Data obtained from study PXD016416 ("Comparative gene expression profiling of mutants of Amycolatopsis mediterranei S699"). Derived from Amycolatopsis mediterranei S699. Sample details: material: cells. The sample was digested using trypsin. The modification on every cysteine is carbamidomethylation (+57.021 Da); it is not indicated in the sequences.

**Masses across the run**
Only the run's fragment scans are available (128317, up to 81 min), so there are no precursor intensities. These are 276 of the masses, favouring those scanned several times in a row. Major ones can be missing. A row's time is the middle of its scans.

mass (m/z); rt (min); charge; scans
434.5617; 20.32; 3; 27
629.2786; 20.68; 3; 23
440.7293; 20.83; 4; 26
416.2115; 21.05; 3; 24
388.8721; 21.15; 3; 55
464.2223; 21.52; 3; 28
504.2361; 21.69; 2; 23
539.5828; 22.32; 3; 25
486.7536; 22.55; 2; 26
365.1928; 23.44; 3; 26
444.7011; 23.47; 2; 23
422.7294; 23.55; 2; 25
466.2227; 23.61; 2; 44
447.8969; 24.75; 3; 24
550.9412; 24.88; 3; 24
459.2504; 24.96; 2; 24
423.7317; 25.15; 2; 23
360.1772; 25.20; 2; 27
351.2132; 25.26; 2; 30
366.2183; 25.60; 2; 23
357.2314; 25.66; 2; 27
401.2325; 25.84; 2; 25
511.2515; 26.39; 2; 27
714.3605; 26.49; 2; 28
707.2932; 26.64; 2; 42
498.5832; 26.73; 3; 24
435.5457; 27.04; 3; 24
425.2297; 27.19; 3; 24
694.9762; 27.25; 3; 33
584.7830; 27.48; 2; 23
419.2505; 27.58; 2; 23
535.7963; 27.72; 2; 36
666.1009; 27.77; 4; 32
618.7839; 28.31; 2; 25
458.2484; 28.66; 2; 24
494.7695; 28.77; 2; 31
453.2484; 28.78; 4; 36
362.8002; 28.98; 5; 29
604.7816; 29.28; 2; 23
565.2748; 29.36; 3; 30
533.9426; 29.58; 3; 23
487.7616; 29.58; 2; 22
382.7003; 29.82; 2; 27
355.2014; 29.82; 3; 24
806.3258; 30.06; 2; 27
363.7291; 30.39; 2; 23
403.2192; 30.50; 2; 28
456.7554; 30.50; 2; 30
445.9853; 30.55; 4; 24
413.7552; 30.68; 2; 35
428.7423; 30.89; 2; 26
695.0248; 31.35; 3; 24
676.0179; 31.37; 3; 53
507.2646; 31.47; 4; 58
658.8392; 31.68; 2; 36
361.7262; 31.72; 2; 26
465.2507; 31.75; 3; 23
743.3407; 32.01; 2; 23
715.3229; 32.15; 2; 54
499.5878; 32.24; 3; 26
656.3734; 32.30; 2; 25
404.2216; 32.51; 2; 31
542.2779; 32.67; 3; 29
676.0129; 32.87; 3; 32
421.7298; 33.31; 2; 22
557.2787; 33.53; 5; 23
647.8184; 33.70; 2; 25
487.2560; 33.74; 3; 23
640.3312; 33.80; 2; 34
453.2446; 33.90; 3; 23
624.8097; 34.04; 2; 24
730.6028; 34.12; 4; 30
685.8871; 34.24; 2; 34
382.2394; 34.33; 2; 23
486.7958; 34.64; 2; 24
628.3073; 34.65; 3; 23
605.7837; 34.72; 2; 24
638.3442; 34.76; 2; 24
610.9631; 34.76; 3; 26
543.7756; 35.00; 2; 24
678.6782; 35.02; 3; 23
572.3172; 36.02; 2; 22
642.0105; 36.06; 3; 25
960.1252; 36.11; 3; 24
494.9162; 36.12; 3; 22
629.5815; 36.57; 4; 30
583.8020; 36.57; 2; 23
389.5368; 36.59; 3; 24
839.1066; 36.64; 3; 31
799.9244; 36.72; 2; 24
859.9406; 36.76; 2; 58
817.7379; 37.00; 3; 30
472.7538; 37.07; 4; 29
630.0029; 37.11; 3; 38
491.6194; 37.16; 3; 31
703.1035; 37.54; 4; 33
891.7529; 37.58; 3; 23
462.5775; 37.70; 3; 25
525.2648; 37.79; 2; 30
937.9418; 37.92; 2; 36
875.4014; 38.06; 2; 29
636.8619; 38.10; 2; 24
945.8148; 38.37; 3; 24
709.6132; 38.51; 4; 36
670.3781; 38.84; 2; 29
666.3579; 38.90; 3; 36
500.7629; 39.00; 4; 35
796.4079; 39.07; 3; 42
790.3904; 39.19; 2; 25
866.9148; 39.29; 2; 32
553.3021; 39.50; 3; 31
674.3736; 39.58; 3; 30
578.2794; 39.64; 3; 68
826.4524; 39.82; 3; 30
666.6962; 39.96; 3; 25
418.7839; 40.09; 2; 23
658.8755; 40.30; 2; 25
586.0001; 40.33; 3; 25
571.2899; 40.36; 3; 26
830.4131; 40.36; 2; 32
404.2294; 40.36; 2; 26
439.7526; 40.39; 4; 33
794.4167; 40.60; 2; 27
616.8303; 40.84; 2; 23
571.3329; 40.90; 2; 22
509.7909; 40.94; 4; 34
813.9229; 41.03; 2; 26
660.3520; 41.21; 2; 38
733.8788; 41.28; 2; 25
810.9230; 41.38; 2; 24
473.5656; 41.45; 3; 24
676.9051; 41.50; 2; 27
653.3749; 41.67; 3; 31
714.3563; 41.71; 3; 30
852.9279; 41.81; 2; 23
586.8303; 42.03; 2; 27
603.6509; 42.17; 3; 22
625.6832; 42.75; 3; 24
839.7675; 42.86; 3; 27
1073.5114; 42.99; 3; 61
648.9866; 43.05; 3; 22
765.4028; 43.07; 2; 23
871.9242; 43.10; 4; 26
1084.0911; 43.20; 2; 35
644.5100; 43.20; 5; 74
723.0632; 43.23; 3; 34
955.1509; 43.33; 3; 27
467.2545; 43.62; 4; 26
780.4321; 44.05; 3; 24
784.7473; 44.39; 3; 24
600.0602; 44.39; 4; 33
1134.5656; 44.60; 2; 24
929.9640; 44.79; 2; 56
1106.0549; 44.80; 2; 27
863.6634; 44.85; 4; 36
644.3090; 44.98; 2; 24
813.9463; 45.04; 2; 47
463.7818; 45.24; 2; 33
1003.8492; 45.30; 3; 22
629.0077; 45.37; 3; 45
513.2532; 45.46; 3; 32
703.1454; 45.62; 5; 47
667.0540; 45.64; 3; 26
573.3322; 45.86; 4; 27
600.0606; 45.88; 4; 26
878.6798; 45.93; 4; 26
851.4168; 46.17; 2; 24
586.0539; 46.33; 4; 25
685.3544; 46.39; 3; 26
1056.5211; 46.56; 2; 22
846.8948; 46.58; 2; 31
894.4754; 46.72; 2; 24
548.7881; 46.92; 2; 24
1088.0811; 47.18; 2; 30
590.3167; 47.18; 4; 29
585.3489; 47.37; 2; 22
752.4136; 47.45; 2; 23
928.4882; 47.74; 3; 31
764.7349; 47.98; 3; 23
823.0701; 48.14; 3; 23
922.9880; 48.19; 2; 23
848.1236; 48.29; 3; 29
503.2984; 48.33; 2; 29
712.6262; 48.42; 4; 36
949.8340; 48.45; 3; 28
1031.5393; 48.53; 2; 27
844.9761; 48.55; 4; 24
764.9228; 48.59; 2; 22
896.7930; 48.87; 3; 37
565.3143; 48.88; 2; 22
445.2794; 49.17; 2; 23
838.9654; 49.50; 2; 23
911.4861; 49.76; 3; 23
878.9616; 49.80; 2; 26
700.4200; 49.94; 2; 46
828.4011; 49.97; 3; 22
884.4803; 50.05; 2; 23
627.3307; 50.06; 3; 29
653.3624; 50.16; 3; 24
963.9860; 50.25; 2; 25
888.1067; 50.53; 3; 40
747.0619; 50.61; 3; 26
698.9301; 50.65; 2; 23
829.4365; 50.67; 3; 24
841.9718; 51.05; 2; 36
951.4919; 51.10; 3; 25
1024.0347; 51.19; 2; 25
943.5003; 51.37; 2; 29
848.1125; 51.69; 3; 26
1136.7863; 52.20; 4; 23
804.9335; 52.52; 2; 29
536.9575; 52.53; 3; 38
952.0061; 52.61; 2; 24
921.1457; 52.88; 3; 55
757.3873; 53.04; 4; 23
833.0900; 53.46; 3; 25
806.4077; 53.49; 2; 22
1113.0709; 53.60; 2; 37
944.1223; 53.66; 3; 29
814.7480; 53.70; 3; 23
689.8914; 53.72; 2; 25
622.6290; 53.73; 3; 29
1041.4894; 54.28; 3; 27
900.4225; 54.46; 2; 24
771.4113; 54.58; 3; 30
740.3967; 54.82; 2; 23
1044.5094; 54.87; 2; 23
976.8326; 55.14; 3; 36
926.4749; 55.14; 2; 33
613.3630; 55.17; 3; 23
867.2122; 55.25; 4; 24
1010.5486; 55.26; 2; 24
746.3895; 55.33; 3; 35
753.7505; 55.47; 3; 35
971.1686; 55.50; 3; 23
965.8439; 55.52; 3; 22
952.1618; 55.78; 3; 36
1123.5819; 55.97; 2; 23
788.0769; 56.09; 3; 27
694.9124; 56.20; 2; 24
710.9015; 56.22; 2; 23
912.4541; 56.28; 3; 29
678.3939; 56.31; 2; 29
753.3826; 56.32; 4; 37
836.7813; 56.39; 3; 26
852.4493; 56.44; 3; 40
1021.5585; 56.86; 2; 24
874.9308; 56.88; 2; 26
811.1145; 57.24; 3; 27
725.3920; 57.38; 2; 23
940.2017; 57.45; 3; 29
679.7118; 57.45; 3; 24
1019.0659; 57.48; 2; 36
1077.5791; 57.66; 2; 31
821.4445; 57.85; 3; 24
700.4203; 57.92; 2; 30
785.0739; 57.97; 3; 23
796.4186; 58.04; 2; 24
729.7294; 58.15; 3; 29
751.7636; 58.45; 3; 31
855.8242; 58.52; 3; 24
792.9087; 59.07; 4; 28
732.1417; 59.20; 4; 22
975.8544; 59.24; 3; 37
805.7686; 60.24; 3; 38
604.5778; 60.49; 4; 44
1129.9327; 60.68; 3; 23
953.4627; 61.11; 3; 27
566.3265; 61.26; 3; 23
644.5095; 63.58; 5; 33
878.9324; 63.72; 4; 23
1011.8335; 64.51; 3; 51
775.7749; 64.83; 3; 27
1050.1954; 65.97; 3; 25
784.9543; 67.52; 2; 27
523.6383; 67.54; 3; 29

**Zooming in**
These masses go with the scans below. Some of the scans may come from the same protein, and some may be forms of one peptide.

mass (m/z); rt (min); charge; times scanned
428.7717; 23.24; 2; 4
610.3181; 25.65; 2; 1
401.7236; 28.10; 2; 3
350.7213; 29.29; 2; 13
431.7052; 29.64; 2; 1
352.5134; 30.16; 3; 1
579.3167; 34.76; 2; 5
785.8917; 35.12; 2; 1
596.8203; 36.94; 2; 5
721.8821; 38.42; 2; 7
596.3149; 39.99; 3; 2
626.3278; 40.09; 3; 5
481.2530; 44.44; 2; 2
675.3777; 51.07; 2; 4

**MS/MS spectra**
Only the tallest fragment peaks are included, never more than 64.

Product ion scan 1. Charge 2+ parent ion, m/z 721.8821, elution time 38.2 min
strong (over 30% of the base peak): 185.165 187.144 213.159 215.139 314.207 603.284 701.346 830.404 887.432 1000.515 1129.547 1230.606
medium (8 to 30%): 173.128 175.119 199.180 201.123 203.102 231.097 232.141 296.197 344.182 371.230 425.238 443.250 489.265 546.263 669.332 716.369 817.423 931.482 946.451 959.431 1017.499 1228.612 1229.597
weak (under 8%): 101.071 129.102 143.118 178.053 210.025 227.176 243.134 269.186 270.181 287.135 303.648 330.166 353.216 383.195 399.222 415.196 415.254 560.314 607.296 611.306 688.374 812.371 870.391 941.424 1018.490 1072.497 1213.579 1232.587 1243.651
Peptide call: IVTELGNLGGGQER (prob. 99%)
Source protein: Glycerol kinase (glpK, A0A9R0U6E9)
Identified fragments:
Imm-Q: 101.07
int(VT-CO): 173.13
y1: 175.12
a2: 185.17
int(VT): 201.12
int(TE-CO): 203.10
b2: 213.16
int(TE): 231.10
int(EL): 243.13
y2-NH3: 287.14
b3-H2O: 296.20
b3: 314.21
int(VTE): 330.17
int(TEL): 344.18
y3-NH3: 415.20
a4: 415.25
b4-H2O: 425.24
b4: 443.25
y5: 546.26
y6: 603.28
y12-NH3²⁺: 607.30
y7: 716.37
y8: 830.40
y9: 887.43
y10: 1000.52
y12-NH3: 1213.58
y12: 1230.61
Apparently also in the isolation window: TIVGLEEPDGGEVK [z=2] - b2 215.14, b4 371.23, y5 489.27, y7 701.35, y9 959.43, y12 1228.61

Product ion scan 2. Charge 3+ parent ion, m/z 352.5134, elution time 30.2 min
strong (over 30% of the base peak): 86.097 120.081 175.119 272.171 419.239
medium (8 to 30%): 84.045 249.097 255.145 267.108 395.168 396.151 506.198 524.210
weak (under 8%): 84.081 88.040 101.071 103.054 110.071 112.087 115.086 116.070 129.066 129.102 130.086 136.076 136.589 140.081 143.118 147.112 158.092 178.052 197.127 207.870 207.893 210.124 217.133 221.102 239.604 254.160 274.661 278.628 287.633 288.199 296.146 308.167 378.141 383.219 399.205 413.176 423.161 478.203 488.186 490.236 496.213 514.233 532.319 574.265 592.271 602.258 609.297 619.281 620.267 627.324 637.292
Peptide call: EHEQIFPR (prob. 99%)
Source protein: Glycerol kinase (glpK, A0A9R0U6E9)
Identified fragments:
Imm-E-H2O: 84.05
Imm-L/I: 86.10
Imm-Q: 101.07
Imm-H: 110.07
Imm-R-NH3: 112.09
Imm-F: 120.08
y2²⁺: 136.59
y1-NH3: 158.09
y1: 175.12
y3²⁺: 210.12
b2-H2O: 249.10
y2-H2O: 254.16
y2-NH3: 255.15
b2: 267.11
y2: 272.17
b3-H2O: 378.14
int(HEQ): 395.17
b3: 396.15
y3: 419.24
a4: 496.21
b4-H2O: 506.20
b4: 524.21
y4: 532.32
a5: 609.30
b5-H2O: 619.28
b5-NH3: 620.27
b5: 637.29

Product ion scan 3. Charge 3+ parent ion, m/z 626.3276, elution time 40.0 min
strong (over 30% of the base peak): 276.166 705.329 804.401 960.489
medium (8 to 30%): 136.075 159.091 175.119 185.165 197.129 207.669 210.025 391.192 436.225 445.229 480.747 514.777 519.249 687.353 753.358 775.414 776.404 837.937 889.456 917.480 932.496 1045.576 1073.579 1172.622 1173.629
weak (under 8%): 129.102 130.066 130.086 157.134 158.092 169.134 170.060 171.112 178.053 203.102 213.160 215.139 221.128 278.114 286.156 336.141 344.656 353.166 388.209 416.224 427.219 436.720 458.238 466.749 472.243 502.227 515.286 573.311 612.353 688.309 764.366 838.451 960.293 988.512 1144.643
Peptide call: TTGRPVYNAIVWQDTR (prob. 99%)
Source protein: Glycerol kinase (glpK, A0A9R0U6E9)
Identified fragments:
Imm-Y: 136.08
y1-NH3: 158.09
Imm-W: 159.09
int(PV-CO): 169.13
y1: 175.12
int(IV-CO): 185.17
int(PV): 197.13
b2: 203.10
int(IV): 213.16
y2: 276.17
int(YN): 278.11
int(VW): 286.16
y5-NH3²⁺: 344.66
y5²⁺: 353.17
b7²⁺: 388.21
y3: 391.19
b4: 416.22
b8-H2O²⁺: 436.23
b8-NH3²⁺: 436.72
b8²⁺: 445.23
b9²⁺: 480.75
y4-NH3: 502.23
y4: 519.25
b6: 612.35
y5-NH3: 688.31
y5: 705.33
b7: 775.41
y6: 804.40
y14²⁺: 837.94
b8: 889.46
y7: 917.48
a9: 932.50
b9: 960.49
y8: 988.51
a10: 1045.58
b10: 1073.58
a11: 1144.64
b11: 1172.62
b11 13C: 1173.63

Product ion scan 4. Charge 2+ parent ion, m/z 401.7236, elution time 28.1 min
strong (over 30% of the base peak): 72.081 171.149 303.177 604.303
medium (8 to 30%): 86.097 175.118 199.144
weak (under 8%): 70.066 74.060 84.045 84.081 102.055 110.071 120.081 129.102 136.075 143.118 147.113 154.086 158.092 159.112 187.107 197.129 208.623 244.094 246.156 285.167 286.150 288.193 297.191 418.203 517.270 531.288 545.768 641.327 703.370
Peptide call: VVSVDQR (prob. 99%)
Source protein: Glycerol kinase (glpK, A0A9R0U6E9)
Identified fragments:
Imm-V: 72.08
Imm-Q-NH3: 84.05
y1-NH3: 158.09
int(VS-CO): 159.11
a2: 171.15
y1: 175.12
int(VS): 187.11
b2: 199.14
int(DQ): 244.09
y2-H2O: 285.17
y2-NH3: 286.15
y2: 303.18
y3: 418.20
y4: 517.27
y5: 604.30
y6: 703.37

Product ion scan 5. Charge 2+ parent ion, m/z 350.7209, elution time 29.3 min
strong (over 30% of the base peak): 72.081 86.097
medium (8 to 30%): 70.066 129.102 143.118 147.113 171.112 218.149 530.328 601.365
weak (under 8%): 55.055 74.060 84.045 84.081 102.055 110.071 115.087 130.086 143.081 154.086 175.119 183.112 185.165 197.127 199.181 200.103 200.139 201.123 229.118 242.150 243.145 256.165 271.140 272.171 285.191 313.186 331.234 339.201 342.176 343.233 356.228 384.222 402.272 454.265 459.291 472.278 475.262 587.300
Peptide call: VAAGALAK (prob. 99%)
Source protein: Glycerol kinase (glpK, A0A9R0U6E9)
Identified fragments:
Imm-V: 72.08
Imm-K-NH3: 84.08
Imm-L/I: 86.10
int(AA-CO): 115.09
y1-H2O: 129.10
y1-NH3: 130.09
int(AA): 143.08
a2: 143.12
y1: 147.11
b2: 171.11
int(AAG): 200.10
y2-H2O: 200.14
y2-NH3: 201.12
y2: 218.15
b3: 242.15
int(ALA): 256.17
int(AAGA): 271.14
int(AGAL): 313.19
y3: 331.23
y4: 402.27
y5: 459.29
y6: 530.33
y7: 601.37

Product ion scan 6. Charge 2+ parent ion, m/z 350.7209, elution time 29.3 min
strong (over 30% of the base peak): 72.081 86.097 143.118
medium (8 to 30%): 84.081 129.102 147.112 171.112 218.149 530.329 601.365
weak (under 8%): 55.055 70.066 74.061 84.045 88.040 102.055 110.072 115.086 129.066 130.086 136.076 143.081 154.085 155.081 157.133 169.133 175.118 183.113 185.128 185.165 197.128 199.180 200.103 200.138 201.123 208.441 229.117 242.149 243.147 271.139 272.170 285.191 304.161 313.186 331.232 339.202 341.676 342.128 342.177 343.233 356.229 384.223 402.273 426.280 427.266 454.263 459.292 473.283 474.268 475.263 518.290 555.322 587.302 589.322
Same precursor as scan 5 and at about the same time. Recurring here: that scan's b3, y1, y2, y3, y4, y5, y6 and y7.
Peptide call: VAAGALAK (prob. 99%)
Source protein: Glycerol kinase (glpK, A0A9R0U6E9)
Identified fragments:
Imm-V: 72.08
Imm-K-NH3: 84.08
Imm-L/I: 86.10
int(AA-CO): 115.09
int(AG): 129.07
y1-H2O: 129.10
y1-NH3: 130.09
int(AA): 143.08
a2: 143.12
y1: 147.11
int(AL-CO): 157.13
b2: 171.11
int(AL): 185.13
int(AAG): 200.10
y2-H2O: 200.14
y2-NH3: 201.12
y2: 218.15
b3: 242.15
int(AAGA): 271.14
int(AGAL): 313.19
y3: 331.23
y4: 402.27
y5: 459.29
y6: 530.33
y7: 601.37

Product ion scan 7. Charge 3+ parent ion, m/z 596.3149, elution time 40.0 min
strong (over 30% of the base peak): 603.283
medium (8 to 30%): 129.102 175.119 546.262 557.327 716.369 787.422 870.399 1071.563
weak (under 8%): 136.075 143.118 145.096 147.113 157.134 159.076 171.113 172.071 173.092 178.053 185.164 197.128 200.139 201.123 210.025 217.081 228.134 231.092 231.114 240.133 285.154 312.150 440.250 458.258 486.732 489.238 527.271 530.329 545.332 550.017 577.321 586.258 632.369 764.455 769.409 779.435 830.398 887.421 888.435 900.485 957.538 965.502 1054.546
Relative to scan 1, this peptide measures about 344.17 Da heavier. Recurring here: that scan's y1, y5, y6, y7, y8 and y9. Shifted by that mass: that scan's b2 to 557.33 (b5 here), b4 to 787.42 (b7 here).
Peptide call: TDKIVTELGNLGGGQER (prob. 99%)
Source protein: Glycerol kinase (glpK, A0A9R0U6E9)
Identified fragments:
int(LG-CO): 143.12
int(LG): 171.11
int(GN): 172.07
b3²⁺: 173.09
y1: 175.12
int(NL-CO): 200.14
int(VT): 201.12
b2: 217.08
int(NL): 228.13
int(LGN): 285.15
b4-H2O: 440.25
b4: 458.26
y4: 489.24
y5: 546.26
b5: 557.33
y6-NH3: 586.26
y6: 603.28
y7: 716.37
b7-H2O: 769.41
b7: 787.42
y8: 830.40
y9-NH3: 870.40
y9: 887.42
b9: 957.54
b10-NH3: 1054.55
b10: 1071.56

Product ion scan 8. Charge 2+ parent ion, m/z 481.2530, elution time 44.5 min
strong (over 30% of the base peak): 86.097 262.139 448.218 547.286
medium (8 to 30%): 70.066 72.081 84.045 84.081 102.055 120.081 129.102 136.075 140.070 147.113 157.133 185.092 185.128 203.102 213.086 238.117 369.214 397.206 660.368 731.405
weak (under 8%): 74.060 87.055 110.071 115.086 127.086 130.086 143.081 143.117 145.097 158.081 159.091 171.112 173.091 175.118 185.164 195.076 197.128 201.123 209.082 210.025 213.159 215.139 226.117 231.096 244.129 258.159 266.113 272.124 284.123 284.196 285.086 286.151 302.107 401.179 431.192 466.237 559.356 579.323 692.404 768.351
Peptide call: ETALVWDK (prob. 99%)
Source protein: Glycerol kinase (glpK, A0A9R0U6E9)
Identified fragments:
Imm-V: 72.08
Imm-T: 74.06
Imm-E-H2O: 84.05
Imm-K-NH3: 84.08
Imm-L/I: 86.10
a1: 102.06
y1-H2O: 129.10
y1-NH3: 130.09
int(TA-CO): 145.10
y1: 147.11
int(AL-CO): 157.13
Imm-W: 159.09
int(TA): 173.09
int(AL): 185.13
int(LV-CO): 185.16
a2: 203.10
b2-H2O: 213.09
int(LV): 213.16
b2: 231.10
y2-H2O: 244.13
y2: 262.14
b3-H2O: 284.12
int(ALV): 284.20
b4-H2O: 397.21
int(VWD): 401.18
y3-NH3: 431.19
y3: 448.22
y4: 547.29
y5: 660.37
y6: 731.41

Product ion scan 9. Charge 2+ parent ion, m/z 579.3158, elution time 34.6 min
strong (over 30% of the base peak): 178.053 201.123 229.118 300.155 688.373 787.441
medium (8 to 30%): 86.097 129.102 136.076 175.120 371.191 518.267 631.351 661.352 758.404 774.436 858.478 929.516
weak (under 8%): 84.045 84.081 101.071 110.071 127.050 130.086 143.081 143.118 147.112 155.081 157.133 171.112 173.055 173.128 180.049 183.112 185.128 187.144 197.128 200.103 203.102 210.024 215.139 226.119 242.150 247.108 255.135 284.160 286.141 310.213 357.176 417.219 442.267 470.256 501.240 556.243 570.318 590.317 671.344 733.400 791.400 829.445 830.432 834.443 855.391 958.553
Peptide call: DIAAVGITNQR (prob. 99%)
Source protein: Glycerol kinase (glpK, A0A9R0U6E9)
Identified fragments:
Imm-Q-NH3: 84.05
Imm-L/I: 86.10
Imm-Q: 101.07
int(AA): 143.08
int(AV-CO): 143.12
int(IA-CO): 157.13
int(AV): 171.11
y1: 175.12
int(IA): 185.13
int(IT-CO): 187.14
int(IT-H2O): 197.13
a2: 201.12
int(IT): 215.14
b2: 229.12
int(AAV): 242.15
b3: 300.16
b4: 371.19
y3: 417.22
a5: 442.27
b5: 470.26
y4-NH3: 501.24
y4: 518.27
y5: 631.35
y6-NH3: 671.34
y6: 688.37
y7: 787.44
y8: 858.48
y9: 929.52
Apparently also in the isolation window: QAAILAEGGSIK [z=2] - y1 147.11, b2 200.10, y6 590.32, y7 661.35, y8 774.44, y10 958.55

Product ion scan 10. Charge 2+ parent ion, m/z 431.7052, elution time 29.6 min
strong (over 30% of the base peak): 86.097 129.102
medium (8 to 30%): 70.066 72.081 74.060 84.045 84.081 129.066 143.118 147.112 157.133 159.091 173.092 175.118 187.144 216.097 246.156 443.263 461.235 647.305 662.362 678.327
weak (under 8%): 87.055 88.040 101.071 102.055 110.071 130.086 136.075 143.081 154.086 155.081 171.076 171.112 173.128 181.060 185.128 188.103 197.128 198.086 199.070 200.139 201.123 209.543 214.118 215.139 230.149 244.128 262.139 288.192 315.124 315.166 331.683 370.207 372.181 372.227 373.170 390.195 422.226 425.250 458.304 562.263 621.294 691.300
Peptide call: TNWAQDK (prob. 99%)
Source protein: Glycerol kinase (glpK, A0A9R0U6E9)
Identified fragments:
a1: 74.06
Imm-Q-NH3: 84.05
Imm-K-NH3: 84.08
Imm-N: 87.06
Imm-D: 88.04
Imm-Q: 101.07
y1-H2O: 129.10
y1-NH3: 130.09
y1: 147.11
Imm-W: 159.09
a2: 188.10
b2-H2O: 198.09
b2-NH3: 199.07
b2: 216.10
y2-H2O: 244.13
y2: 262.14
y3-NH3: 373.17
y3: 390.20
y4: 461.24

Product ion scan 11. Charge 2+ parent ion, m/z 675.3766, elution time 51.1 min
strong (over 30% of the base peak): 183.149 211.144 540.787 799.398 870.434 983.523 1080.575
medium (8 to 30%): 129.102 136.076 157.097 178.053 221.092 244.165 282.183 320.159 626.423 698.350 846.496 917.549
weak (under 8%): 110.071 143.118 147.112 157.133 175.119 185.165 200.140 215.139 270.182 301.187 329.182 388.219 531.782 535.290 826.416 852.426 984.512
Peptide call: VGLPLATYFSGPK (prob. 99%)
Source protein: Glycerol kinase (glpK, A0A9R0U6E9)
Identified fragments:
a2: 129.10
Imm-Y: 136.08
y1: 147.11
b2: 157.10
int(LP-CO): 183.15
int(LP): 211.14
y2: 244.17
b3: 270.18
int(PLA): 282.18
y3: 301.19
y4: 388.22
y10-H2O²⁺: 531.78
y5: 535.29
y10²⁺: 540.79
y6: 698.35
y7: 799.40
y8-H2O: 852.43
y8: 870.43
y9: 983.52
y10: 1080.58

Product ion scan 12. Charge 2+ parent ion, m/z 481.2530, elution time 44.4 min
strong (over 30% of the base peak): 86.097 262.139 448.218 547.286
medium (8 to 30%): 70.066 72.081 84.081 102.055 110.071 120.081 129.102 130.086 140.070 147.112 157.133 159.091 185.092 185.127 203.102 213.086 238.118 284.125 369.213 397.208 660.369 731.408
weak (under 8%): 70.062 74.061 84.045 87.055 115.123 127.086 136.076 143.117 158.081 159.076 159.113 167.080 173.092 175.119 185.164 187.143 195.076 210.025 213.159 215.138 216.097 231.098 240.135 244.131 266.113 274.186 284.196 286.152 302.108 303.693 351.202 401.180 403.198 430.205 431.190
The same precursor as scan 8 and at about the same time. The peaks in common include that scan's b2, y1, y2, y3, y4, y5 and y6.
Peptide call: ETALVWDK (prob. 99%)
Source protein: Glycerol kinase (glpK, A0A9R0U6E9)
Identified fragments:
Imm-V: 72.08
Imm-T: 74.06
Imm-E-H2O: 84.05
Imm-K-NH3: 84.08
Imm-L/I: 86.10
a1: 102.06
y1-H2O: 129.10
y1-NH3: 130.09
y1: 147.11
int(AL-CO): 157.13
Imm-W: 159.09
int(TA): 173.09
int(AL): 185.13
int(LV-CO): 185.16
a2: 203.10
b2-H2O: 213.09
int(LV): 213.16
b2: 231.10
y2-H2O: 244.13
y2: 262.14
b3-H2O: 284.13
int(ALV): 284.20
int(VW): 286.15
b4-H2O: 397.21
int(VWD): 401.18
y3-H2O: 430.21
y3-NH3: 431.19
y3: 448.22
y4: 547.29
y5: 660.37
y6: 731.41

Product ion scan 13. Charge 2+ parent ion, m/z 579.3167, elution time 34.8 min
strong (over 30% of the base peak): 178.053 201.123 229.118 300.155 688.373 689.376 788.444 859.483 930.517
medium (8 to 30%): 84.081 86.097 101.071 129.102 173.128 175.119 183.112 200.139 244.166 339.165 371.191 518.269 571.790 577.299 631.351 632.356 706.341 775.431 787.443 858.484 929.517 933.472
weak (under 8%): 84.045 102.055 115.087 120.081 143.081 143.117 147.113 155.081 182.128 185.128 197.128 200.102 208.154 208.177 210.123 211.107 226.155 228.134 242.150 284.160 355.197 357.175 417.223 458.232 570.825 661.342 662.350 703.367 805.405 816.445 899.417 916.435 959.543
Same precursor as scan 9 and at about the same time. Shared peaks include that scan's y1, y3, y4, y5, y6, y7, y8 and y9.
Peptide call: DIAAVGITNQR (prob. 99%)
Source protein: Glycerol kinase (glpK, A0A9R0U6E9)
Identified fragments:
Imm-Q-NH3: 84.05
Imm-L/I: 86.10
Imm-Q: 101.07
int(AA-CO): 115.09
int(AA): 143.08
y1: 175.12
int(IA): 185.13
a2: 201.12
b2-H2O: 211.11
int(AVG): 228.13
b2: 229.12
int(AAV): 242.15
b3: 300.16
b4: 371.19
y3: 417.22
y4: 518.27
y5: 631.35
y6: 688.37
y7: 787.44
y8: 858.48
y9: 929.52

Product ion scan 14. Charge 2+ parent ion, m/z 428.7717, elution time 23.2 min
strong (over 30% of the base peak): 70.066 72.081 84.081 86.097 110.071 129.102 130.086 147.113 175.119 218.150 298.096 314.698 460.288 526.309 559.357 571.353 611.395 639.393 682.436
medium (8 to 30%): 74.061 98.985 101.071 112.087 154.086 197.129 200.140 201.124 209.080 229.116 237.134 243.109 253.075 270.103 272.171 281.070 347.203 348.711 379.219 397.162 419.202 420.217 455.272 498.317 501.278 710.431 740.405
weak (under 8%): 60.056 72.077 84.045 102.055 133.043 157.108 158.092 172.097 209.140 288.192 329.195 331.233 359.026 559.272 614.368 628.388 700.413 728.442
Against scan 5, this peptide measures about 156.10 Da heavier. The peaks in common include that scan's y1, y2 and y3.
Peptide call: RVAAGALAK (prob. 98%)
Source protein: Glycerol kinase (glpK, A0A9R0U6E9)
Identified fragments:
Imm-V: 72.08
Imm-K-NH3: 84.08
Imm-L/I: 86.10
Imm-R-NH3: 112.09
y1-H2O: 129.10
y1-NH3: 130.09
y1: 147.11
y2-H2O: 200.14
y2-NH3: 201.12
y2: 218.15
y3: 331.23
b8-NH3²⁺: 347.20
b5: 455.27
a6: 498.32
b6: 526.31
a7: 611.40
b7: 639.39
a8: 682.44
b8: 710.43

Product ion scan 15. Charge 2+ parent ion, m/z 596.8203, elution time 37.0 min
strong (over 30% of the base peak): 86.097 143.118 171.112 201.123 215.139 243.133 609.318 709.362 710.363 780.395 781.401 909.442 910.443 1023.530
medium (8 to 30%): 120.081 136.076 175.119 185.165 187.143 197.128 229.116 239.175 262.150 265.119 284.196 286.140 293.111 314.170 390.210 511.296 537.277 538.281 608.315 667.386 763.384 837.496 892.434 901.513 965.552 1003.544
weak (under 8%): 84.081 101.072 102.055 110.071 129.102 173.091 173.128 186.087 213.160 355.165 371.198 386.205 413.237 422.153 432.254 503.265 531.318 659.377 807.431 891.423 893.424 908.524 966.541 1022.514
Peptide call: AVLEATAFQSR (prob. 99%)
Source protein: Glycerol kinase (glpK, A0A9R0U6E9)
Identified fragments:
Imm-L/I: 86.10
Imm-Q: 101.07
Imm-E: 102.06
Imm-F: 120.08
a2: 143.12
b2: 171.11
y1: 175.12
y2: 262.15
b3: 284.20
int(LEA): 314.17
y3: 390.21
b4: 413.24
y4: 537.28
y5: 608.32
y6: 709.36
y7: 780.40
y8-H2O: 891.42
y8: 909.44

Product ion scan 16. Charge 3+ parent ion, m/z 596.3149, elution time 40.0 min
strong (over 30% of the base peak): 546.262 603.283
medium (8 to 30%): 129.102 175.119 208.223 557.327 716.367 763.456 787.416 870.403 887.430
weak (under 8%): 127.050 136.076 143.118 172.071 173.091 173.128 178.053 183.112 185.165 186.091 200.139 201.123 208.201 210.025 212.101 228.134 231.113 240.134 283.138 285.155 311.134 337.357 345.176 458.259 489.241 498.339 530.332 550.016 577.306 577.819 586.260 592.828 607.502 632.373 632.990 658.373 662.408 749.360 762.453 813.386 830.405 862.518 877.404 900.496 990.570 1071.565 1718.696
The same precursor as scan 7 and at about the same time. Shared peaks include that scan's b10, y1, y4, y5, y6, y7, y8 and y9.
Peptide call: TDKIVTELGNLGGGQER (prob. 99%)
Source protein: Glycerol kinase (glpK, A0A9R0U6E9)
Identified fragments:
int(GN): 172.07
b3²⁺: 173.09
int(VT-CO): 173.13
y1: 175.12
int(VT-H2O): 183.11
int(NL-CO): 200.14
int(VT): 201.12
int(NL): 228.13
int(LGN): 285.16
b3: 345.18
b4: 458.26
y4: 489.24
y5: 546.26
b5: 557.33
y6-NH3: 586.26
b11²⁺: 592.83
y6: 603.28
b6: 658.37
y7: 716.37
b7: 787.42
y8-NH3: 813.39
y8: 830.41
y9-NH3: 870.40
y9: 887.43
b8: 900.50
b10: 1071.57

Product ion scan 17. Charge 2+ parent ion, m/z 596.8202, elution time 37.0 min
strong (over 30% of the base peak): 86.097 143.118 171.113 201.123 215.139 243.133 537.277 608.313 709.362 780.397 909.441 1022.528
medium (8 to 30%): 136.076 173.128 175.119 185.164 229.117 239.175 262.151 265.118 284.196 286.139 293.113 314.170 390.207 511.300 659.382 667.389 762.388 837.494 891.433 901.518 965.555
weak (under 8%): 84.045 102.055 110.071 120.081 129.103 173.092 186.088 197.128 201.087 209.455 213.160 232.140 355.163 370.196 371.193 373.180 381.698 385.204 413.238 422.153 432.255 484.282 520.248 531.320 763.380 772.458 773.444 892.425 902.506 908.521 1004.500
The same precursor as scan 15 and at about the same time. Recurring here: scan 15's y1, y2, y3, y4, y5, y6, y7 and y8.
Peptide call: AVLEATAFQSR (prob. 99%)
Source protein: Glycerol kinase (glpK, A0A9R0U6E9)
Identified fragments:
Imm-E-H2O: 84.05
Imm-L/I: 86.10
Imm-E: 102.06
Imm-F: 120.08
a2: 143.12
b2: 171.11
int(AT): 173.09
y1: 175.12
int(VL-CO): 185.16
int(EA): 201.09
int(VL): 213.16
int(LE-CO): 215.14
int(LE): 243.13
y2: 262.15
b3: 284.20
int(LEA): 314.17
y3-NH3: 373.18
y7-H2O²⁺: 381.70
y3: 390.21
b4: 413.24
y4-NH3: 520.25
y4: 537.28
y5: 608.31
y6: 709.36
y7-H2O: 762.39
y7: 780.40
y8-H2O: 891.43
y8: 909.44
y9: 1022.53
Apparently also in the isolation window: YEELQVTVGR [z=2] - y2 232.14, b2 293.11, b3 422.15, y4 432.26, y5 531.32, y6 659.38

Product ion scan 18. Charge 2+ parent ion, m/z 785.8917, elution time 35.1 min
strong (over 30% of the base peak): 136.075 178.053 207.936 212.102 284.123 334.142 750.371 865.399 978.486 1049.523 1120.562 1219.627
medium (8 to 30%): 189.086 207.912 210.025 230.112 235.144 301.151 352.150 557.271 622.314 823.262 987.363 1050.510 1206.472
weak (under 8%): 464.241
Peptide call: TSYVAAIDQGTTSTR (prob. 99%)
Source protein: Glycerol kinase (glpK, A0A9R0U6E9)
Identified fragments:
Imm-Y: 136.08
b2: 189.09
b3-H2O: 334.14
b3: 352.15
y4: 464.24
y6: 622.31
y7: 750.37
y8: 865.40
y9: 978.49
y10: 1049.52
y11: 1120.56
y12: 1219.63

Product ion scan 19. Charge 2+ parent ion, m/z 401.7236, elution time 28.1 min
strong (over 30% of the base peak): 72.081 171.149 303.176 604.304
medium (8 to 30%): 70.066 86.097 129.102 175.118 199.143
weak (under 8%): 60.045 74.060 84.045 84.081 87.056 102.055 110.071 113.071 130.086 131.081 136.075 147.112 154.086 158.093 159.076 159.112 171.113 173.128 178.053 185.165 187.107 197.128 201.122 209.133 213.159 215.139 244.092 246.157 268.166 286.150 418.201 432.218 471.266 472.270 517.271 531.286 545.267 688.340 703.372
Same precursor as scan 4 and at about the same time. Shared peaks include that scan's b2, y1, y2, y3, y4, y5 and y6.
Peptide call: VVSVDQR (prob. 99%)
Source protein: Glycerol kinase (glpK, A0A9R0U6E9)
Identified fragments:
Imm-S: 60.05
Imm-V: 72.08
Imm-Q-NH3: 84.05
y1-NH3: 158.09
int(VS-CO): 159.11
a2: 171.15
y1: 175.12
int(VS): 187.11
b2: 199.14
int(DQ): 244.09
b3-H2O: 268.17
y2-NH3: 286.15
y2: 303.18
y3: 418.20
y4: 517.27
y5: 604.30
y6: 703.37

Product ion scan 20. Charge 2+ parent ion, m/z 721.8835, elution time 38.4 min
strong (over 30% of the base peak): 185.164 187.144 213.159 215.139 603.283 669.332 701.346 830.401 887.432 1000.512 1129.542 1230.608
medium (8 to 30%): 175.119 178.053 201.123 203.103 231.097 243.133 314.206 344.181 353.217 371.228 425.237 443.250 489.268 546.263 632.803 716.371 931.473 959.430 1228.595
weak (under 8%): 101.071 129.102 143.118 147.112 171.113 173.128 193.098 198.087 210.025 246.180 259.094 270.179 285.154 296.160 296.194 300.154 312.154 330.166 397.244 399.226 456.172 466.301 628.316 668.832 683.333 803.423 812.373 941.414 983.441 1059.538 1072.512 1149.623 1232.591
Same precursor as scan 1 and at about the same time. Recurring here: that scan's y1, y5, y6, y7, y8, y9, y10 and y12.
Peptide call: IVTELGNLGGGQER (prob. 99%)
Source protein: Glycerol kinase (glpK, A0A9R0U6E9)
Identified fragments:
Imm-Q: 101.07
int(LG-CO): 143.12
int(LG): 171.11
int(VT-CO): 173.13
y1: 175.12
a2: 185.16
int(VT): 201.12
int(TE-CO): 203.10
b2: 213.16
int(TE): 231.10
int(EL): 243.13
int(LGN): 285.15
b3-H2O: 296.19
int(ELG): 300.15
int(VTE-H2O): 312.15
b3: 314.21
int(VTE): 330.17
int(TEL): 344.18
b4-H2O: 425.24
b4: 443.25
y5: 546.26
y6: 603.28
y7: 716.37
y8: 830.40
y9: 887.43
y10: 1000.51
y11: 1129.54
y12: 1230.61
Apparently also in the isolation window: TIVGLEEPDGGEVK [z=2] - y1 147.11, b2 215.14, y2 246.18, b4 371.23, y5 489.27, y7 701.35, y9 959.43, y10 1072.51, y12 1228.60

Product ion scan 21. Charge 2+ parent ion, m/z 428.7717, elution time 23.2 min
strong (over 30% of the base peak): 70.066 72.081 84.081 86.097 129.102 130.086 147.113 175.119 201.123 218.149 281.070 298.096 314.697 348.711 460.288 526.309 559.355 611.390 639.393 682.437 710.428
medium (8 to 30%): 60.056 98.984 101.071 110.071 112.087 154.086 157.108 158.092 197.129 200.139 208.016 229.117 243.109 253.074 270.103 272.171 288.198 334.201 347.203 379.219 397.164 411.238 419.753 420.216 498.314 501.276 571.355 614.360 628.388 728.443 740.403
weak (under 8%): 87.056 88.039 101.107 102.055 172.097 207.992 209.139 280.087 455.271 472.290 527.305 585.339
Same precursor as scan 14 and at about the same time. Shared peaks include scan 14's b5, b6, b7, b8, y1 and y2.
Peptide call: RVAAGALAK (prob. 98%)
Source protein: Glycerol kinase (glpK, A0A9R0U6E9)
Identified fragments:
Imm-V: 72.08
Imm-K-NH3: 84.08
Imm-L/I: 86.10
Imm-K: 101.11
Imm-R-NH3: 112.09
y1-H2O: 129.10
y1-NH3: 130.09
y1: 147.11
y2-H2O: 200.14
y2-NH3: 201.12
y2: 218.15
b8-NH3²⁺: 347.20
b5: 455.27
a6: 498.31
b6: 526.31
b7: 639.39
a8: 682.44
b8: 710.43

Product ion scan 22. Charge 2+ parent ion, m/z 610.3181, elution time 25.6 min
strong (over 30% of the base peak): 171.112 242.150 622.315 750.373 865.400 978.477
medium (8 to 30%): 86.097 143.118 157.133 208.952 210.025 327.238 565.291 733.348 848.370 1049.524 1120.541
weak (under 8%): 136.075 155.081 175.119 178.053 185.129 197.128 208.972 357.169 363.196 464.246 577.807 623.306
Relative to scan 18, the neutral mass is about 351.15 Da lighter. Shared peaks include that scan's y4, y6, y7, y8, y9 and y10.
Peptide call: VAAIDQGTTSTR (prob. 99%)
Source protein: Glycerol kinase (glpK, A0A9R0U6E9)
Identified fragments:
Imm-L/I: 86.10
a2: 143.12
int(AI-CO): 157.13
b2: 171.11
y1: 175.12
int(AI): 185.13
b3: 242.15
y3: 363.20
y4: 464.25
y5: 565.29
y6: 622.32
y7-NH3: 733.35
y7: 750.37
y8-NH3: 848.37
y8: 865.40
y9: 978.48
y10: 1049.52

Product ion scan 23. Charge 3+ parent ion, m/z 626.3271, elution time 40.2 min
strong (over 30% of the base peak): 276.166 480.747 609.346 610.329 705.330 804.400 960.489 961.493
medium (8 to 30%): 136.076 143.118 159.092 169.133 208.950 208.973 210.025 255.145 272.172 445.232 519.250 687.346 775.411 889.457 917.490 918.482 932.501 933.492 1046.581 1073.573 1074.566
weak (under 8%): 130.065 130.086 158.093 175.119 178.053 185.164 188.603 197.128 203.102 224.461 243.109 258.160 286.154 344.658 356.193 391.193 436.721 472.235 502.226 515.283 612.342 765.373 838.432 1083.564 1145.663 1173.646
Same precursor as scan 3 and at about the same time. Recurring here: scan 3's b10, y1, y2, y3, y4, y5, y6 and y7.
Peptide call: TTGRPVYNAIVWQDTR (prob. 99%)
Source protein: Glycerol kinase (glpK, A0A9R0U6E9)
Identified fragments:
Imm-Y: 136.08
y1-NH3: 158.09
Imm-W: 159.09
int(PV-CO): 169.13
y1: 175.12
int(PV): 197.13
b2: 203.10
y2-H2O: 258.16
y2: 276.17
int(VW): 286.15
y5-NH3²⁺: 344.66
y3: 391.19
b8-NH3²⁺: 436.72
b8²⁺: 445.23
b9-NH3²⁺: 472.24
b9²⁺: 480.75
y4-NH3: 502.23
y4: 519.25
b6: 612.34
y5: 705.33
b7: 775.41
y6: 804.40
b8: 889.46
y7: 917.49
b9: 960.49
b9 13C: 961.49
b10: 1073.57

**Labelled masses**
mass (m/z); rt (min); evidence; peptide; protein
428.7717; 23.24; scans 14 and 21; RVAAGALAK; glpK
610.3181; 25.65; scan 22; VAAIDQGTTSTR; glpK
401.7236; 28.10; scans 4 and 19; VVSVDQR; glpK
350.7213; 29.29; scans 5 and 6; VAAGALAK; glpK
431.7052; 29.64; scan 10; TNWAQDK; glpK
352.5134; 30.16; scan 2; EHEQIFPR; glpK
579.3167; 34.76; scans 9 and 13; DIAAVGITNQR; glpK
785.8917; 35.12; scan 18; TSYVAAIDQGTTSTR; glpK
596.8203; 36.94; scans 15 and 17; AVLEATAFQSR; glpK
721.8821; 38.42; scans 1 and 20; IVTELGNLGGGQER; glpK
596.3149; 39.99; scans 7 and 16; TDKIVTELGNLGGGQER; glpK
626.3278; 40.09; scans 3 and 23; TTGRPVYNAIVWQDTR; glpK
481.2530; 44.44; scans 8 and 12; ETALVWDK; glpK
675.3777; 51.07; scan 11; VGLPLATYFSGPK; glpK

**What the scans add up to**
- Scans 1, 2, 3, 4, 5, 6, 7, 8, 9, 10, 11, 12, 13, 14, 15, 16, 17, 18, 19, 20, 21, 22 and 23: 14 peptides of Glycerol kinase (glpK, A0A9R0U6E9). These scans cover residues 2-16, 26-40, 57-65, 72-123, 128-140, 382-392 and 465-471 of its 504 residues.